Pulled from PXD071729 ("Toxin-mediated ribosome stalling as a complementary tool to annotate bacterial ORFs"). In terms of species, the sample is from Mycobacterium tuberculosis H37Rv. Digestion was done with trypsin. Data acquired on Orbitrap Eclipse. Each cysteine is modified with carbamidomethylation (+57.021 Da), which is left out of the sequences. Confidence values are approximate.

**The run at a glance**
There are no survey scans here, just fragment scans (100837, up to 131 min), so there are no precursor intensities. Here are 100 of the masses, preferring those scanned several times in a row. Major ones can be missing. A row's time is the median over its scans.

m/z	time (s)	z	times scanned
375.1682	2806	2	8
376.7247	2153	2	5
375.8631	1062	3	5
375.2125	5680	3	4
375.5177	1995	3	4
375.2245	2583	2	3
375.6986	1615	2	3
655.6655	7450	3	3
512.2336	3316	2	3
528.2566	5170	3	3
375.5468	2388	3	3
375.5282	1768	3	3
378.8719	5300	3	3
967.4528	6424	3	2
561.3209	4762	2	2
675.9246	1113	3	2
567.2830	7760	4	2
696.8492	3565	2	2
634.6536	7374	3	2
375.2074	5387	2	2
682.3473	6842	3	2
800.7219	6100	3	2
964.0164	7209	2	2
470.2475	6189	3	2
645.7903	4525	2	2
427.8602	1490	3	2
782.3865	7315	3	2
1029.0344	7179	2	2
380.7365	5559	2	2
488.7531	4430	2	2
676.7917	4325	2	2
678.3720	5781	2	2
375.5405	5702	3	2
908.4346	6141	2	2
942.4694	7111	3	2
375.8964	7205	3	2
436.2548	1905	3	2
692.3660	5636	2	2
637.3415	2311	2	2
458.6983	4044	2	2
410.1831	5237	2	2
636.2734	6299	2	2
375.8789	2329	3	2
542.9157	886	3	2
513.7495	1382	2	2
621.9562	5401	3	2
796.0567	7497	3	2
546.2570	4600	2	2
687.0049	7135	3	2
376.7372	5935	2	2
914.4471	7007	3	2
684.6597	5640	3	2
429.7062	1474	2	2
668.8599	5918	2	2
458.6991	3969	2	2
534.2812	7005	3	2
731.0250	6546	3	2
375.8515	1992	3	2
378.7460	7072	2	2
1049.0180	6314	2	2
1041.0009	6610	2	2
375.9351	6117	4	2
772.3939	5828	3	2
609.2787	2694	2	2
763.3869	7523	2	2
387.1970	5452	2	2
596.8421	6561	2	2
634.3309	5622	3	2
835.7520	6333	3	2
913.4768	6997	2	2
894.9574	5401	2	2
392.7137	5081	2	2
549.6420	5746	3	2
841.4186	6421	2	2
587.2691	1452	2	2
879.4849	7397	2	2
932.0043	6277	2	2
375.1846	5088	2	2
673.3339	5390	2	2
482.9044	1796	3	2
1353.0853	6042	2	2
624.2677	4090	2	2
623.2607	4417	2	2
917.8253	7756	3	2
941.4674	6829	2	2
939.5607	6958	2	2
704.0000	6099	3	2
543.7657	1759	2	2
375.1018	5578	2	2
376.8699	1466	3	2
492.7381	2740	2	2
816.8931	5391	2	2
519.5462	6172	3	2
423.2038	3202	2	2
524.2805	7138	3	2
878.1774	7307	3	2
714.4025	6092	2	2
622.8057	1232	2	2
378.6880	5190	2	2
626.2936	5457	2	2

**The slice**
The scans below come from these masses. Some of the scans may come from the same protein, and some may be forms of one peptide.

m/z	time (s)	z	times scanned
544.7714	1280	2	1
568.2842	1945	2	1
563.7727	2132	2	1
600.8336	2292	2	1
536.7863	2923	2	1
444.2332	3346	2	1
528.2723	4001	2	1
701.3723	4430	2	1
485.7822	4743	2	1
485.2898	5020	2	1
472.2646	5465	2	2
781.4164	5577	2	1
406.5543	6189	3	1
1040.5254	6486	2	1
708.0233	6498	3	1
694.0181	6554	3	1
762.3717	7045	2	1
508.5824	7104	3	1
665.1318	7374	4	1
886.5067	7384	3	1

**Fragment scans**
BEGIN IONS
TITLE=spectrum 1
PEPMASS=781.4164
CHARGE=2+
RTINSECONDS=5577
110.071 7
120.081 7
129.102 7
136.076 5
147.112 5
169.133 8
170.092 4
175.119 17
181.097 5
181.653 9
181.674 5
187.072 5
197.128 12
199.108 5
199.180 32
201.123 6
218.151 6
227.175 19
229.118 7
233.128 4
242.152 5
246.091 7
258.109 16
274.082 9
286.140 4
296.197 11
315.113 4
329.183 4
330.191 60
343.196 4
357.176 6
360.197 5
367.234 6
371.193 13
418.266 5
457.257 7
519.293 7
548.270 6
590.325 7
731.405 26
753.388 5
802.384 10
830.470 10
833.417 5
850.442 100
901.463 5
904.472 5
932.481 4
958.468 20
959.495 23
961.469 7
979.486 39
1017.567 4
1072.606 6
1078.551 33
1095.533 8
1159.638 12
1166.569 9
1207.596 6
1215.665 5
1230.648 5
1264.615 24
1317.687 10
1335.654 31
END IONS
Top candidate: ILAGEVEPYAGSVTR
Confidence: confident
Peak labels:
136.08  Imm-Y
175.12  y1
187.07  GE internal
199.18  a2
201.12  VT internal
227.18  b2
229.12  EV internal
242.15  LAG internal
258.11  AGE internal
286.14  GEV internal
357.18  AGEV internal
371.19  LAGE internal
519.29  y5
590.33  y6
753.39  y7
833.42  y8-NH3
850.44  y8
961.47  y9-H2O
979.49  y9
1078.55  y10
1207.60  y11
1264.62  y12
1335.65  y13

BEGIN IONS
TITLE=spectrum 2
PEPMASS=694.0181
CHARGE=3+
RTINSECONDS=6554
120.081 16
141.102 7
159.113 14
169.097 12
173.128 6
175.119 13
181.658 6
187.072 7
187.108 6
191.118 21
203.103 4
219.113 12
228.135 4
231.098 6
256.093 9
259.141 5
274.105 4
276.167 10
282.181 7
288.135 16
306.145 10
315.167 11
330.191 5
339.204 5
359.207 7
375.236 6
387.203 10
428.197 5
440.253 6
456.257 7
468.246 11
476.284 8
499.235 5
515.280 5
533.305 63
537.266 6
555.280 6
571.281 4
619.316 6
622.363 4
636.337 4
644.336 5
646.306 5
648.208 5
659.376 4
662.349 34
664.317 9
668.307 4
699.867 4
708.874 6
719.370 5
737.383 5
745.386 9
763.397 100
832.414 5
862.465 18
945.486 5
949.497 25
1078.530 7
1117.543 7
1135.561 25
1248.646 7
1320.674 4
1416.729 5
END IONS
Top candidate: AFSVQMPALGESVTEGTVTR
Confidence: confident
Peak labels:
120.08  Imm-F
141.10  PA-CO internal
159.11  SV-CO internal
169.10  PA internal
175.12  y1
187.07  GE internal
187.11  SV internal
191.12  a2
203.10  TE-CO internal
219.11  b2
228.14  VQ internal
231.10  TE internal
256.09  GES-H2O internal
259.14  y2-NH3
274.11  GES internal
276.17  y2
282.18  PAL internal
288.14  b3-H2O
306.15  b3
315.17  SVQ internal
339.20  PALG internal
375.24  y3
387.20  b4-H2O
428.20  QMPA internal
468.25  PALGE internal
476.28  y4
533.31  y5
555.28  PALGES internal
644.34  y6-H2O
646.31  b6-H2O
662.35  y6
664.32  b6
699.87  y14-H2O^2
708.87  y14^2
745.39  y7-H2O
763.40  y7
862.47  y8
945.49  b9
949.50  y9
1078.53  y10
1117.54  y11-H2O
1135.56  y11
1248.65  y12
1416.73  y14

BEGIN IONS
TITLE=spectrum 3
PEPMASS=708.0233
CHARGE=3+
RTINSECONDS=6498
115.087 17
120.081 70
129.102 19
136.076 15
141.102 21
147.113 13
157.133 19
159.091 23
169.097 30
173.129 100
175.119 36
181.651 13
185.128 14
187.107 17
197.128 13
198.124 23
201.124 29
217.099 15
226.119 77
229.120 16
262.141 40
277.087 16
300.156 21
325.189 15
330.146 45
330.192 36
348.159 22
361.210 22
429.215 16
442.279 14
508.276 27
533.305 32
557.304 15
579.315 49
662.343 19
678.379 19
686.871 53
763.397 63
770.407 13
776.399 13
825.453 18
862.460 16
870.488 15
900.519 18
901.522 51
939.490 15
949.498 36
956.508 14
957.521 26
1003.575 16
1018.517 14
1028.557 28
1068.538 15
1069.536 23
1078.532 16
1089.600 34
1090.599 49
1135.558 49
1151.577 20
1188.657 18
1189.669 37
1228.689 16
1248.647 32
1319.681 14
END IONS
Against scan 2, this peptide measures about 42.02 Da heavier. The peaks in common include that scan's y5, y6, y7, y8, y9, y10, y11 and y12. Moved by the same mass: that scan's b3 to 348.16.
Top candidate: (ac)-AFSVQMPALGESVTEGTVTR
Confidence: confident
Peak labels:
120.08  Imm-F
175.12  y1
300.16  LGE internal
330.15  b3-H2O
348.16  b3
429.22  b4-H2O
533.31  y5
662.34  y6
763.40  y7
862.46  y8
949.50  y9
1078.53  y10
1135.56  y11
1248.65  y12
1319.68  y13
Probably co-isolated: TVM(ox)ENFVAFVDK, charge 2, m/z 708.35; its peaks: y1 147.11, b2 201.12, y2 262.14, y3 361.21, y4 508.28, y5 579.32, y6 678.38, y7 825.45, y8 939.49, y9 1068.54

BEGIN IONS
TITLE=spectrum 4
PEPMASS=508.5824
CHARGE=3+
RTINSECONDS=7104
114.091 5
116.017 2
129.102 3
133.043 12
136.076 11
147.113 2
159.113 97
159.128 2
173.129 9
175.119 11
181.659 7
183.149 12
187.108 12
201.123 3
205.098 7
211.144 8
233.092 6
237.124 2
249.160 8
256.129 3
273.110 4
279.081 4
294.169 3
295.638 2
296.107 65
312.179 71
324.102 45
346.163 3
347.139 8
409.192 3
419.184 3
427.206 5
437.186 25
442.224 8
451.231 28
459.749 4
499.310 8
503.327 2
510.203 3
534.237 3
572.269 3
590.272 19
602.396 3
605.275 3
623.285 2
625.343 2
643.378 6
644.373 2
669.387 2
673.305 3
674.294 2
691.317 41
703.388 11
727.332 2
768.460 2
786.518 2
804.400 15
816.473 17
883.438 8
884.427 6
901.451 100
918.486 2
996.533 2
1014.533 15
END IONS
Top candidate: SVCYLPLTYDHR
Confidence: confident
Peak labels:
133.04  Imm-C(cam)
136.08  Imm-Y
159.11  a2
175.12  y1
183.15  LP-CO internal
187.11  b2
211.14  LP internal
294.17  y2-H2O
295.64  y4^2
296.11  CY-CO internal
312.18  y2
324.10  CY internal
346.16  y5^2
347.14  b3
409.19  y3-H2O
427.21  y3
437.19  CYL internal
442.22  y7-H2O^2
451.23  y7^2
510.20  b4
534.24  CYLP internal
590.27  y4
605.28  b5-H2O
623.29  b5
673.31  y5-H2O
674.29  y5-NH3
691.32  y5
804.40  y6
883.44  y7-H2O
884.43  y7-NH3
901.45  y7
996.53  y8-H2O
1014.53  y8

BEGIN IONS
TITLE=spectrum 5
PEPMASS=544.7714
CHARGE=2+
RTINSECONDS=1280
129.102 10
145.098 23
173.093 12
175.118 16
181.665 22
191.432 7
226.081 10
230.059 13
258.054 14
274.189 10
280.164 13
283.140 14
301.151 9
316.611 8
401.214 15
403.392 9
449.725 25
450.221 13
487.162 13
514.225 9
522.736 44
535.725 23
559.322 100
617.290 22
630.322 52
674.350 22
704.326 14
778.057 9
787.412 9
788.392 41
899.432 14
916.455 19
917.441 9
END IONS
Top candidate: TAQNDPSTVR
Confidence: confident
Peak labels:
145.10  a2
173.09  b2
175.12  y1
274.19  y2
280.16  y5^2
283.14  b3-H2O
301.15  b3
449.73  y8-H2O^2
450.22  y8-NH3^2
559.32  y5
674.35  y6
788.39  y7
899.43  y8-NH3
916.46  y8

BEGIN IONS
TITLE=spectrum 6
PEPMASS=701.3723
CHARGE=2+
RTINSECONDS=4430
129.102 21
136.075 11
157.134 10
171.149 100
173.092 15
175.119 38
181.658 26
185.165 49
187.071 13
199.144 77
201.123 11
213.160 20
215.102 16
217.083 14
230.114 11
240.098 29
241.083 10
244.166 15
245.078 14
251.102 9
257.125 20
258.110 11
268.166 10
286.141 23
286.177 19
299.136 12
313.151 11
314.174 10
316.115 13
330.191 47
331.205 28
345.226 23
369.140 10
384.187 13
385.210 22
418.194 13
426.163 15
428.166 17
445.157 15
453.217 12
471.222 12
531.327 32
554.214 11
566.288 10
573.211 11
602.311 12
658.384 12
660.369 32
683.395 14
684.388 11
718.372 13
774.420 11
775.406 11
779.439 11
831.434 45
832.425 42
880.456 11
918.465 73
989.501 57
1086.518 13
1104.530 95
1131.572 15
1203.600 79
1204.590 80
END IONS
Top candidate: VVVDASGNESIGVR
Confidence: confident
Peak labels:
171.15  a2
175.12  y1
187.07  DA internal
199.14  b2
201.12  SI internal
215.10  VD internal
217.08  ES internal
286.14  VDA internal
314.17  VVD internal
385.21  VVDA internal
531.33  y5
660.37  y6
831.43  y8
918.47  y9
989.50  y10
1086.52  y11-H2O
1104.53  y11
1203.60  y12

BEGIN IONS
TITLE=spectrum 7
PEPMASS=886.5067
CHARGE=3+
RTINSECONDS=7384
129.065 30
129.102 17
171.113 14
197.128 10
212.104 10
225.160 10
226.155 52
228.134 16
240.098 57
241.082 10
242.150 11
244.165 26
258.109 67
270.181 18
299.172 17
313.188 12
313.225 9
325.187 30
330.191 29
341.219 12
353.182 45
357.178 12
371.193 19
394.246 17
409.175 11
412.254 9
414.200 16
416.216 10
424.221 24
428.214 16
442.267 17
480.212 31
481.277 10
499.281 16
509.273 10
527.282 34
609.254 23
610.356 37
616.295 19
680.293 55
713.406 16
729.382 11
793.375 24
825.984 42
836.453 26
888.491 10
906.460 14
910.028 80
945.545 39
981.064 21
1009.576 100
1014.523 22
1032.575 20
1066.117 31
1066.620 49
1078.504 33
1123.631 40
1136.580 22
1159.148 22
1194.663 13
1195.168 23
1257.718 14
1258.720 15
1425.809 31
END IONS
Top candidate: IGVAADIGAAPAPKPAPKPVPEPAPTPK
Confidence: confident
Peak labels:
129.07  GA internal
129.10  y1-H2O
171.11  b2
197.13  PV internal
226.16  y2-H2O
228.13  GVA internal
242.15  VAA internal
244.17  y2
258.11  AAD internal
270.18  b3
299.17  GVAA internal
313.19  IGAA internal
313.23  a4
341.22  b4
357.18  VAAD internal
371.19  AADI internal
394.25  b5-H2O
412.25  b5
442.27  y4
509.27  b6-H2O
527.28  b6
610.36  y6
713.41  y14^2
825.98  y16^2
836.45  y8
910.03  y18^2
945.55  y19^2
981.06  y20^2
1009.58  y21^2
1032.58  y10
1066.12  y22^2
1066.62  y22^2 M+1
1123.63  y23^2
1159.15  y24^2
1194.66  y25^2
1195.17  y25^2 M+1
1257.72  y12
1258.72  y12 M+1
1425.81  y14

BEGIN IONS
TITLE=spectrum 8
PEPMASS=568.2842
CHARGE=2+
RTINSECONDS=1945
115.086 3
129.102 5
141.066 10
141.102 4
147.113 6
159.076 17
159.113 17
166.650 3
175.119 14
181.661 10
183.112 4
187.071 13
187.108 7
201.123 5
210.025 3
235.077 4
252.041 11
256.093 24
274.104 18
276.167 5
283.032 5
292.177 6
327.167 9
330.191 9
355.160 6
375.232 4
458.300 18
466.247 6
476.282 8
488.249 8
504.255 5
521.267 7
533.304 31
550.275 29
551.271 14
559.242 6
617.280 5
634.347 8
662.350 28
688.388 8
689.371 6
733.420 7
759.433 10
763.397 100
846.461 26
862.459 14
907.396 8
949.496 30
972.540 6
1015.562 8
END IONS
Relative to scan 2, this peptide measures about 944.48 Da lighter. Recurring here: scan 2's y2, y3, y4, y5, y6, y7, y8 and y9.
Top candidate: GESVTEGTVTR
Confidence: confident
Peak labels:
159.08  a2
159.11  SV-CO internal
175.12  y1
183.11  VT-H2O internal
187.07  b2
187.11  SV internal
201.12  VT internal
256.09  b3-H2O
274.10  b3
276.17  y2
355.16  b4-H2O
375.23  y3
466.25  y9-H2O^2
476.28  y4
533.30  y5
662.35  y6
763.40  y7
862.46  y8
949.50  y9

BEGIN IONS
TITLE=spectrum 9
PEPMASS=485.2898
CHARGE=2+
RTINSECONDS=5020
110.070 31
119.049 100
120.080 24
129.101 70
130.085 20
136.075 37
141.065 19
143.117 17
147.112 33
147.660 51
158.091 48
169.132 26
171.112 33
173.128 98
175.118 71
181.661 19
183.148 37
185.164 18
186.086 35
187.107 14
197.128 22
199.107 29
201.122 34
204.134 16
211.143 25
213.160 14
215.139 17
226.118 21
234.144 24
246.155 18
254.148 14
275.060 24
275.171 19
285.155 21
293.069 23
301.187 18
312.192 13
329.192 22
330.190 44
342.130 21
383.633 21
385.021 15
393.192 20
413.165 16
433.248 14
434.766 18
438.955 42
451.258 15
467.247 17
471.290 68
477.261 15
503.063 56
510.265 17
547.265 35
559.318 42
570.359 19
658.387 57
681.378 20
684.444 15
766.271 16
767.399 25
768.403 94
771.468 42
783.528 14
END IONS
Top candidate: TPLVANGLGK
Confidence: confident
Peak labels:
129.10  y1-H2O
130.09  y1-NH3
147.11  y1
171.11  a2
187.11  y2-NH3
199.11  b2
204.13  y2
312.19  b3
434.77  y9^2
559.32  y6
658.39  y7
771.47  y8
Probably co-isolated: NAVIVPVGAK, charge 2, m/z 484.30; its peaks: b2 186.09, y3 275.17, b3 285.16, y5 471.29, y6 570.36

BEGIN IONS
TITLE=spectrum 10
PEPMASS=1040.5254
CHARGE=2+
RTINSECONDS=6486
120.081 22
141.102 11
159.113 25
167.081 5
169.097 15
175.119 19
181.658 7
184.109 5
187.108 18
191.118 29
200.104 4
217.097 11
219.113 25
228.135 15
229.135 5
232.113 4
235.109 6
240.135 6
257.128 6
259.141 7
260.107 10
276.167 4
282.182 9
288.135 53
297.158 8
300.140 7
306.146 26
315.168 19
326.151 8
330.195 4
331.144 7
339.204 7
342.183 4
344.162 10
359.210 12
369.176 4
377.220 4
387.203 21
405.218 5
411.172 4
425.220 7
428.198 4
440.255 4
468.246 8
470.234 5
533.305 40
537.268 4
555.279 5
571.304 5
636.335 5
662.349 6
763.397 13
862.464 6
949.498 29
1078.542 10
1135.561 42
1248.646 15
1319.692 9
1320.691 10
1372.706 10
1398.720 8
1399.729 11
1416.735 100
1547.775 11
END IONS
Same neutral mass as scan 2, in a different charge state. Shared peaks include scan 2's y6, y7, y8, y9, y10, y11, y12 and y14.
Top candidate: AFSVQMPALGESVTEGTVTR
Confidence: confident
Peak labels:
120.08  Imm-F
141.10  PA-CO internal
159.11  SV-CO internal
169.10  PA internal
175.12  y1
187.11  SV internal
191.12  a2
217.10  FS-H2O internal
219.11  b2
228.14  VQ internal
232.11  QM-CO internal
235.11  FS internal
259.14  y2-NH3
260.11  QM internal
276.17  y2
282.18  PAL internal
288.14  b3-H2O
297.16  SVQ-H2O internal
300.14  MPA internal
306.15  b3
315.17  SVQ internal
339.20  PALG internal
377.22  a4
387.20  b4-H2O
405.22  b4
428.20  QMPA internal
468.25  PALGE internal
533.31  y5
555.28  PALGES internal
662.35  y6
763.40  y7
862.46  y8
949.50  y9
1078.54  y10
1135.56  y11
1248.65  y12
1319.69  y13
1320.69  y13 M+1
1398.72  y14-H2O
1399.73  y14-H2O M+1
1416.74  y14
1547.78  y15

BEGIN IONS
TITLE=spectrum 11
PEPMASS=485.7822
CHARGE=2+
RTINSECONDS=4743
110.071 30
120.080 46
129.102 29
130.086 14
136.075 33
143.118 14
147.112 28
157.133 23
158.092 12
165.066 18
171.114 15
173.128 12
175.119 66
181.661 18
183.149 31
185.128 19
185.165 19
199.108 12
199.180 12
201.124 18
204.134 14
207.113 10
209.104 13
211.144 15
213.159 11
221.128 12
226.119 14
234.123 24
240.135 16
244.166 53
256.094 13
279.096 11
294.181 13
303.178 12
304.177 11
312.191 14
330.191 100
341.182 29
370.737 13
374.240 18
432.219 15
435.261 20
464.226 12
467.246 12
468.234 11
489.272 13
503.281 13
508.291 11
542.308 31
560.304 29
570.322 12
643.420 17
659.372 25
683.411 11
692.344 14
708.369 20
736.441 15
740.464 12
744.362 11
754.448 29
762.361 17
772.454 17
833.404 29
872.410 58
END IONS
Relative to scan 9, this peptide measures about 0.98 Da heavier. Shared peaks include that scan's b2, b3, y1 and y2. Shifted by that mass, divided by the ion's charge: that scan's y6 to 560.30, y7 to 659.37, y8 to 772.45, y9^2 to 435.26.
Top candidate: TPLVAN(deam)GLGK
Confidence: confident
Peak labels:
129.10  y1-H2O
130.09  y1-NH3
147.11  y1
171.11  a2
199.11  b2
204.13  y2
294.18  b3-H2O
312.19  b3
330.19  y7^2
374.24  y4
435.26  y9^2
489.27  y5
560.30  y6
659.37  y7
772.45  y8

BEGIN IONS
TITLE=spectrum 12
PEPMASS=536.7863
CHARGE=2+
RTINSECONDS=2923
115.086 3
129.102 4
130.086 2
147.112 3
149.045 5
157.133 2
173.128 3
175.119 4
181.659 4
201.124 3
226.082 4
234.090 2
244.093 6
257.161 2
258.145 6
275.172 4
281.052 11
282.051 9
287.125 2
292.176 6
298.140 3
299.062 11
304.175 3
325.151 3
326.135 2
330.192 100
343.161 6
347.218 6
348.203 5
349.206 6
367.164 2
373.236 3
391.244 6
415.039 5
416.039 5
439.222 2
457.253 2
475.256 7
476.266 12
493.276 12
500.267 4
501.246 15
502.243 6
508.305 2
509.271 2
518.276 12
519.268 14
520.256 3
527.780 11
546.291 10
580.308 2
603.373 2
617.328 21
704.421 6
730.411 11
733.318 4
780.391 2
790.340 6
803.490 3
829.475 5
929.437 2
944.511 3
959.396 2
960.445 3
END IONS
Top candidate: QDVLAAAEQK
Confidence: confident
Peak labels:
129.10  y1-H2O
130.09  y1-NH3
147.11  y1
226.08  b2-H2O
244.09  b2
257.16  y2-H2O
258.15  y2-NH3
275.17  y2
325.15  b3-H2O
326.14  b3-NH3
343.16  b3
439.22  b4-NH3
475.26  y4
509.27  b5-H2O
527.78  prec-H2O^2
546.29  y5
580.31  b6-H2O
617.33  y6
730.41  y7
780.39  b8-H2O
829.48  y8
944.51  y9

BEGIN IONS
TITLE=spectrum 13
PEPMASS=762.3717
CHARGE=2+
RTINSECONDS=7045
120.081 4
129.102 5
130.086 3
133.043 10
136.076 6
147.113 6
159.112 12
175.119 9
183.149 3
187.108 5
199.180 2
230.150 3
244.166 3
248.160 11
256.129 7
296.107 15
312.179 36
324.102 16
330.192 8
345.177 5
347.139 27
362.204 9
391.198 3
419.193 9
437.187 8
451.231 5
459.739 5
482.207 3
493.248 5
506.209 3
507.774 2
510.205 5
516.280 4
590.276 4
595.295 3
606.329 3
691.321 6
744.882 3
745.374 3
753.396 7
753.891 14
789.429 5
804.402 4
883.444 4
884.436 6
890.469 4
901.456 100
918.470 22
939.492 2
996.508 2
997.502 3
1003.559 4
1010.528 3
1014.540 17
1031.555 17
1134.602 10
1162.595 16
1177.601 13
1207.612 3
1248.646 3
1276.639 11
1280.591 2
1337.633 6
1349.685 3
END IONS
The same neutral mass as scan 4, at another charge. Shared peaks include scan 4's b4, y1, y2, y5, y6, y7, y7^2 and y8.
Top candidate: SVCYLPLTYDHR
Confidence: confident
Peak labels:
133.04  Imm-C(cam)
136.08  Imm-Y
159.11  a2
175.12  y1
187.11  b2
296.11  CY-CO internal
312.18  y2
324.10  CY internal
347.14  b3
437.19  CYL internal
451.23  y7^2
482.21  a4
507.77  y8^2
510.21  b4
691.32  y5
804.40  y6
883.44  y7-H2O
884.44  y7-NH3
901.46  y7
1014.54  y8
1177.60  y9
1337.63  y10

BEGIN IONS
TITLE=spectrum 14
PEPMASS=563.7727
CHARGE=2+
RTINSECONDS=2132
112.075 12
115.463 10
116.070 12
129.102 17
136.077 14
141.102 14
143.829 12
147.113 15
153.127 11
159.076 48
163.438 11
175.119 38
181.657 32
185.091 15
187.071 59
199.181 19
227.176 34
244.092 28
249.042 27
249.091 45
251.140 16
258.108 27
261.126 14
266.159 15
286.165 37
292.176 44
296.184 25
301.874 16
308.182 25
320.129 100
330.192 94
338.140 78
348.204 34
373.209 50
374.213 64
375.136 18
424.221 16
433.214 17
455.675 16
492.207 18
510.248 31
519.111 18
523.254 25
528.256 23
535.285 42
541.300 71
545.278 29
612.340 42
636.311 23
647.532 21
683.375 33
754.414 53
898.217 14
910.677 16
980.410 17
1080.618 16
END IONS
Top candidate: DAGEAAAPAPEK
Confidence: confident
Peak labels:
129.10  y1-H2O
147.11  y1
159.08  a2
187.07  b2
244.09  b3
258.11  AGE internal
373.21  y3
541.30  y5
612.34  y6
683.38  y7
754.41  y8

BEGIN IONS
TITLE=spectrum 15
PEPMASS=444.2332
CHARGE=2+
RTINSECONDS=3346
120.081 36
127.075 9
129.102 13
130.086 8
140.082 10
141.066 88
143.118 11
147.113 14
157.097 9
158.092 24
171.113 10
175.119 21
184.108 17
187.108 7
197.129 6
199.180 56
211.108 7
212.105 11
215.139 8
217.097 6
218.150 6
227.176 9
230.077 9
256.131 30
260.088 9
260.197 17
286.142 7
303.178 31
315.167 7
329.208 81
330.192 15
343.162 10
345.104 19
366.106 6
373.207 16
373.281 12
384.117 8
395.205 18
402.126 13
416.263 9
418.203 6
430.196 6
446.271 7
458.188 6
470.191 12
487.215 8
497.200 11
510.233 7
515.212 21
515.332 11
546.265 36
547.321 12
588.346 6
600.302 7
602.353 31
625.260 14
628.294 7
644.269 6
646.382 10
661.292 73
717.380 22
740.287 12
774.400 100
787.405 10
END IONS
Top candidate: LIDGADAGR
Confidence: confident
Peak labels:
158.09  y1-NH3
175.12  y1
199.18  a2
227.18  b2
303.18  y3
418.20  y4
546.27  y6
644.27  y7-NH3
661.29  y7
Probably co-isolated: IGDGGDLLK, charge 2, m/z 444.25; its peaks: y1 147.11, b2 171.11, y2 260.20, b3 286.14, b4 343.16, y3 373.28, b6 515.21, y6 602.35, b7 628.29, y7 717.38, y8 774.40

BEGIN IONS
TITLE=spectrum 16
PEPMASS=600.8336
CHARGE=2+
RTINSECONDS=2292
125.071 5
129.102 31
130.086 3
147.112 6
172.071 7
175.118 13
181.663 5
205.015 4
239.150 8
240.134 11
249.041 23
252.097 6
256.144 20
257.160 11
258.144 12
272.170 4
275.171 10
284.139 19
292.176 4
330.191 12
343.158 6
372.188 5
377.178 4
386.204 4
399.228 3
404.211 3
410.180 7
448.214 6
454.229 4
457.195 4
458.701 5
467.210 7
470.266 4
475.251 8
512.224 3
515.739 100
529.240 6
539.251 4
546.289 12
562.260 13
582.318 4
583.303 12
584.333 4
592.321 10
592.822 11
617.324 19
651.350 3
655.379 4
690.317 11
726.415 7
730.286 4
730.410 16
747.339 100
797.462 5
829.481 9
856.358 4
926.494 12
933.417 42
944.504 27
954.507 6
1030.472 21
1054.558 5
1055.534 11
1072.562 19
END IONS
Against scan 12, this peptide measures about 128.09 Da heavier. Shared peaks include that scan's y1, y2, y4, y5, y6, y7, y8 and y9. Moved by the same mass: that scan's b2 to 372.19 (b3 here).
Top candidate: KQDVLAAAEQK
Confidence: confident
Peak labels:
129.10  y1-H2O
130.09  y1-NH3
147.11  y1
239.15  b2-H2O
240.13  b2-NH3
257.16  b2
258.14  y2-NH3
275.17  y2
343.16  QDV internal
372.19  b3
386.20  y3-H2O
399.23  b8^2
404.21  y3
454.23  b4-NH3
475.25  y4
546.29  y5
584.33  b5
592.32  prec-NH3^2
592.82  prec-NH3^2 M+1
617.32  y6
655.38  b6
726.42  b7
730.41  y7
829.48  y8
926.49  b9
944.50  y9
1054.56  b10
1055.53  y10-NH3
1072.56  y10
Probably co-isolated: GNPWGQNASDR, charge 2, m/z 601.27; its peaks: b2 172.07, y1 175.12, y3 377.18, y4 448.21, b5 512.22, y5 562.26, y6 690.32, y7 747.34, y8 933.42, y9 1030.47

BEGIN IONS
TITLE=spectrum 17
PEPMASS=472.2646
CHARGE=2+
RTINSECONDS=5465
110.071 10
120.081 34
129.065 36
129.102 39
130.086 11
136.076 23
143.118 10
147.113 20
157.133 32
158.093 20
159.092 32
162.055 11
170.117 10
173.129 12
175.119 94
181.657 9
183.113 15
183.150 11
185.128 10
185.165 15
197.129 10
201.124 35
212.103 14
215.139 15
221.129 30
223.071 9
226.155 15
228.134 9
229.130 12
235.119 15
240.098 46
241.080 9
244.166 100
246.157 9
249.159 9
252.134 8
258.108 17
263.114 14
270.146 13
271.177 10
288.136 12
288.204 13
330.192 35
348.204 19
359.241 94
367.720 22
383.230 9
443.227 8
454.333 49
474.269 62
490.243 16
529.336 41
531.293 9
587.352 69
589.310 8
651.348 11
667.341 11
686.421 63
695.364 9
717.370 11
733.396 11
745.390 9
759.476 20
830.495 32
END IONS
Top candidate: EQVLDALR
Confidence: confident
Peak labels:
158.09  y1-NH3
175.12  y1
240.10  b2-H2O
241.08  b2-NH3
258.11  b2
271.18  y2-NH3
288.20  y2
359.24  y3
474.27  y4
587.35  y5
686.42  y6

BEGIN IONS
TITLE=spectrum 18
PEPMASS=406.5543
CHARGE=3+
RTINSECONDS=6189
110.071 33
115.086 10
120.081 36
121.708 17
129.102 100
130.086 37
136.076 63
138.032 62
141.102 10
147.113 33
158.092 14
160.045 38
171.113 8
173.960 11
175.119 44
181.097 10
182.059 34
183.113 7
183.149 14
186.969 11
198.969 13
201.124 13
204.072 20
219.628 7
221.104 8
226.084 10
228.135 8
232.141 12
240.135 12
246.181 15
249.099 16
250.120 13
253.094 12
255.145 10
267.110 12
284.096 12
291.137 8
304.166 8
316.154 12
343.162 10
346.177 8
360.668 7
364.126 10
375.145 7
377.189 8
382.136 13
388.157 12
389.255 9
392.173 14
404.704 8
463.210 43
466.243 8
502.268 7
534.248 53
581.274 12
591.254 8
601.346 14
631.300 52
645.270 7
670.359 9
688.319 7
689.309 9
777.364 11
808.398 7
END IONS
Top candidate: IKFPTPAACGR
Confidence: confident
Peak labels:
120.08  Imm-F
158.09  y1-NH3
175.12  y1
232.14  y2
240.14  PAA internal
316.15  y6^2
346.18  FPT internal
375.15  y3-NH3
389.26  b3
392.17  y3
463.21  y4
534.25  y5
631.30  y6

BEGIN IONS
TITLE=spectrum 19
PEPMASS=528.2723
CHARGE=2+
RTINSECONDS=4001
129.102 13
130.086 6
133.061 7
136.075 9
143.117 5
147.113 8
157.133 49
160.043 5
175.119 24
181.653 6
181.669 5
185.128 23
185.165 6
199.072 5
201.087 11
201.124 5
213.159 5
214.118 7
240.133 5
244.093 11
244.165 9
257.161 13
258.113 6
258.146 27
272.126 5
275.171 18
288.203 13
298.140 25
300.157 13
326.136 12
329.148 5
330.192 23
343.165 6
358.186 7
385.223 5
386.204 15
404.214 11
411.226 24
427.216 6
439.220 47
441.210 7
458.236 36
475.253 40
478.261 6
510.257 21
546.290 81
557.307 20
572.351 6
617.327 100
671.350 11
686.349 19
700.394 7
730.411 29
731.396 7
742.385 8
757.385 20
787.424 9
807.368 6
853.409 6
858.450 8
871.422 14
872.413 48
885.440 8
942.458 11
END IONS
Relative to scan 12, the neutral mass is about 17.03 Da lighter. Recurring here: scan 12's y1, y2, y4, y5, y6 and y7. Moved by the same mass: scan 12's b3 to 326.14.
Top candidate: (pyro)-QDVLAAAEQK
Confidence: confident
Peak labels:
129.10  y1-H2O
130.09  y1-NH3
147.11  y1
185.17  VL-CO internal
199.07  a2
201.09  AE internal
213.16  VL internal
214.12  AAA internal
257.16  y2-H2O
258.15  y2-NH3
272.13  AAE internal
275.17  y2
298.14  a3
326.14  b3
329.15  AEQ internal
343.17  AAAE internal
386.20  y3-H2O
404.21  y3
411.23  a4
439.22  b4
475.25  y4
510.26  b5
546.29  y5
617.33  y6
730.41  y7
Probably co-isolated: ALDAEVPADR, charge 2, m/z 528.77; its peaks: y1 175.12, b2 185.13, b3 300.16, y4 458.24, y5 557.31, y6 686.35, y7 757.39, y8 872.41

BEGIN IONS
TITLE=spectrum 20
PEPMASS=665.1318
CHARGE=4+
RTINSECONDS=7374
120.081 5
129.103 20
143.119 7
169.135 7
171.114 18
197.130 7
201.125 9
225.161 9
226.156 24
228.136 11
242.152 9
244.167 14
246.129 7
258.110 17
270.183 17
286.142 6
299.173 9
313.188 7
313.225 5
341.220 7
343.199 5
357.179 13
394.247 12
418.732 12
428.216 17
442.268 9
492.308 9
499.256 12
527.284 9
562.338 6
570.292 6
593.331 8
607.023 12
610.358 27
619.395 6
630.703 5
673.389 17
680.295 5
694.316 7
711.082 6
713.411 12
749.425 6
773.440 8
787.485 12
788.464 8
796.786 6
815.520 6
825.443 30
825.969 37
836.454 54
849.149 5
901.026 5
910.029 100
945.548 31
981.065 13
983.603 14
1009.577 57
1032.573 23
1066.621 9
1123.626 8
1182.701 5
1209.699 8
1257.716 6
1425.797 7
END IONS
The same neutral mass as scan 7, in a different charge state and at about the same time. Shared peaks include scan 7's y12, y14, y14^2, y18^2, y19^2, y20^2, y21^2 and y23^2.
Top candidate: IGVAADIGAAPAPKPAPKPVPEPAPTPK
Confidence: confident
Peak labels:
129.10  y1-H2O
143.12  a2
169.14  PV-CO internal
171.11  b2
197.13  PV internal
226.16  y2-H2O
228.14  GVA internal
242.15  VAA internal
244.17  y2
258.11  AAD internal
270.18  b3
286.14  DIG internal
299.17  GVAA internal
313.19  IGAA internal
313.23  a4
341.22  b4
357.18  VAAD internal
394.25  b5-H2O
418.73  y8^2
442.27  y4
527.28  b6
562.34  PAPKPA internal
593.33  y6-NH3
607.02  y18^3
610.36  y6
619.40  PKPAPK internal
630.70  y19^3
673.39  y21^3
711.08  y22^3
713.41  y14^2
749.43  b17^2
796.79  y25^3
836.45  y8
901.03  y18-H2O^2
910.03  y18^2
945.55  y19^2
981.07  y20^2
1009.58  y21^2
1032.57  y10
1123.63  y23^2
1257.72  y12
1425.80  y14

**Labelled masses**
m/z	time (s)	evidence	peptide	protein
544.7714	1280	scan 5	TAQNDPSTVR	mce4F
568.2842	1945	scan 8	GESVTEGTVTR	dlaT
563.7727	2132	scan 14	DAGEAAAPAPEK	dlaT
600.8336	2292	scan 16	KQDVLAAAEQK	dlaT
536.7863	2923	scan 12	QDVLAAAEQK	dlaT
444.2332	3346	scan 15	LIDGADAGR	dlaT
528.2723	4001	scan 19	(pyro)-QDVLAAAEQK	dlaT
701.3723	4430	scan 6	VVVDASGNESIGVR	dlaT
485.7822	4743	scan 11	TPLVAN(deam)GLGK	Probable macrolide-transport ATP-binding protein ABC transporter (O53164)
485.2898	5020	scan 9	TPLVANGLGK	Probable macrolide-transport ATP-binding protein ABC transporter (O53164)
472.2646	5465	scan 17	EQVLDALR	Probable macrolide-transport ATP-binding protein ABC transporter (O53164)
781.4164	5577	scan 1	ILAGEVEPYAGSVTR	Probable macrolide-transport ATP-binding protein ABC transporter (O53164)
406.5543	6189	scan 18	IKFPTPAACGR	Probable macrolide-transport ATP-binding protein ABC transporter (O53164)
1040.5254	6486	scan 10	AFSVQMPALGESVTEGTVTR	dlaT
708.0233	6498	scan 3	(ac)-AFSVQMPALGESVTEGTVTR	dlaT
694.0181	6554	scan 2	AFSVQMPALGESVTEGTVTR	dlaT
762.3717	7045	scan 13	SVCYLPLTYDHR	dlaT
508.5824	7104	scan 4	SVCYLPLTYDHR	dlaT
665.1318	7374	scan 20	IGVAADIGAAPAPKPAPKPVPEPAPTPK	dlaT
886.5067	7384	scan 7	IGVAADIGAAPAPKPAPKPVPEPAPTPK	dlaT

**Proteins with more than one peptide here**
- Scans 1, 9, 11, 17 and 18: 4 peptides of Probable macrolide-transport ATP-binding protein ABC transporter (Rv1473, O53164). These scans cover residues 48-62, 323-343 and 489-496 of its 542 residues.
- Scans 2, 3, 4, 6, 7, 8, 10, 12, 13, 14, 15, 16, 19 and 20: 9 peptides of Dihydrolipoyllysine-residue acetyltransferase component of pyruvate dehydrogenase complex (dlaT, P9WIS7). These scans cover residues 2-21, 81-92, 195-222, 273-283 and 499-533 of its 553 residues.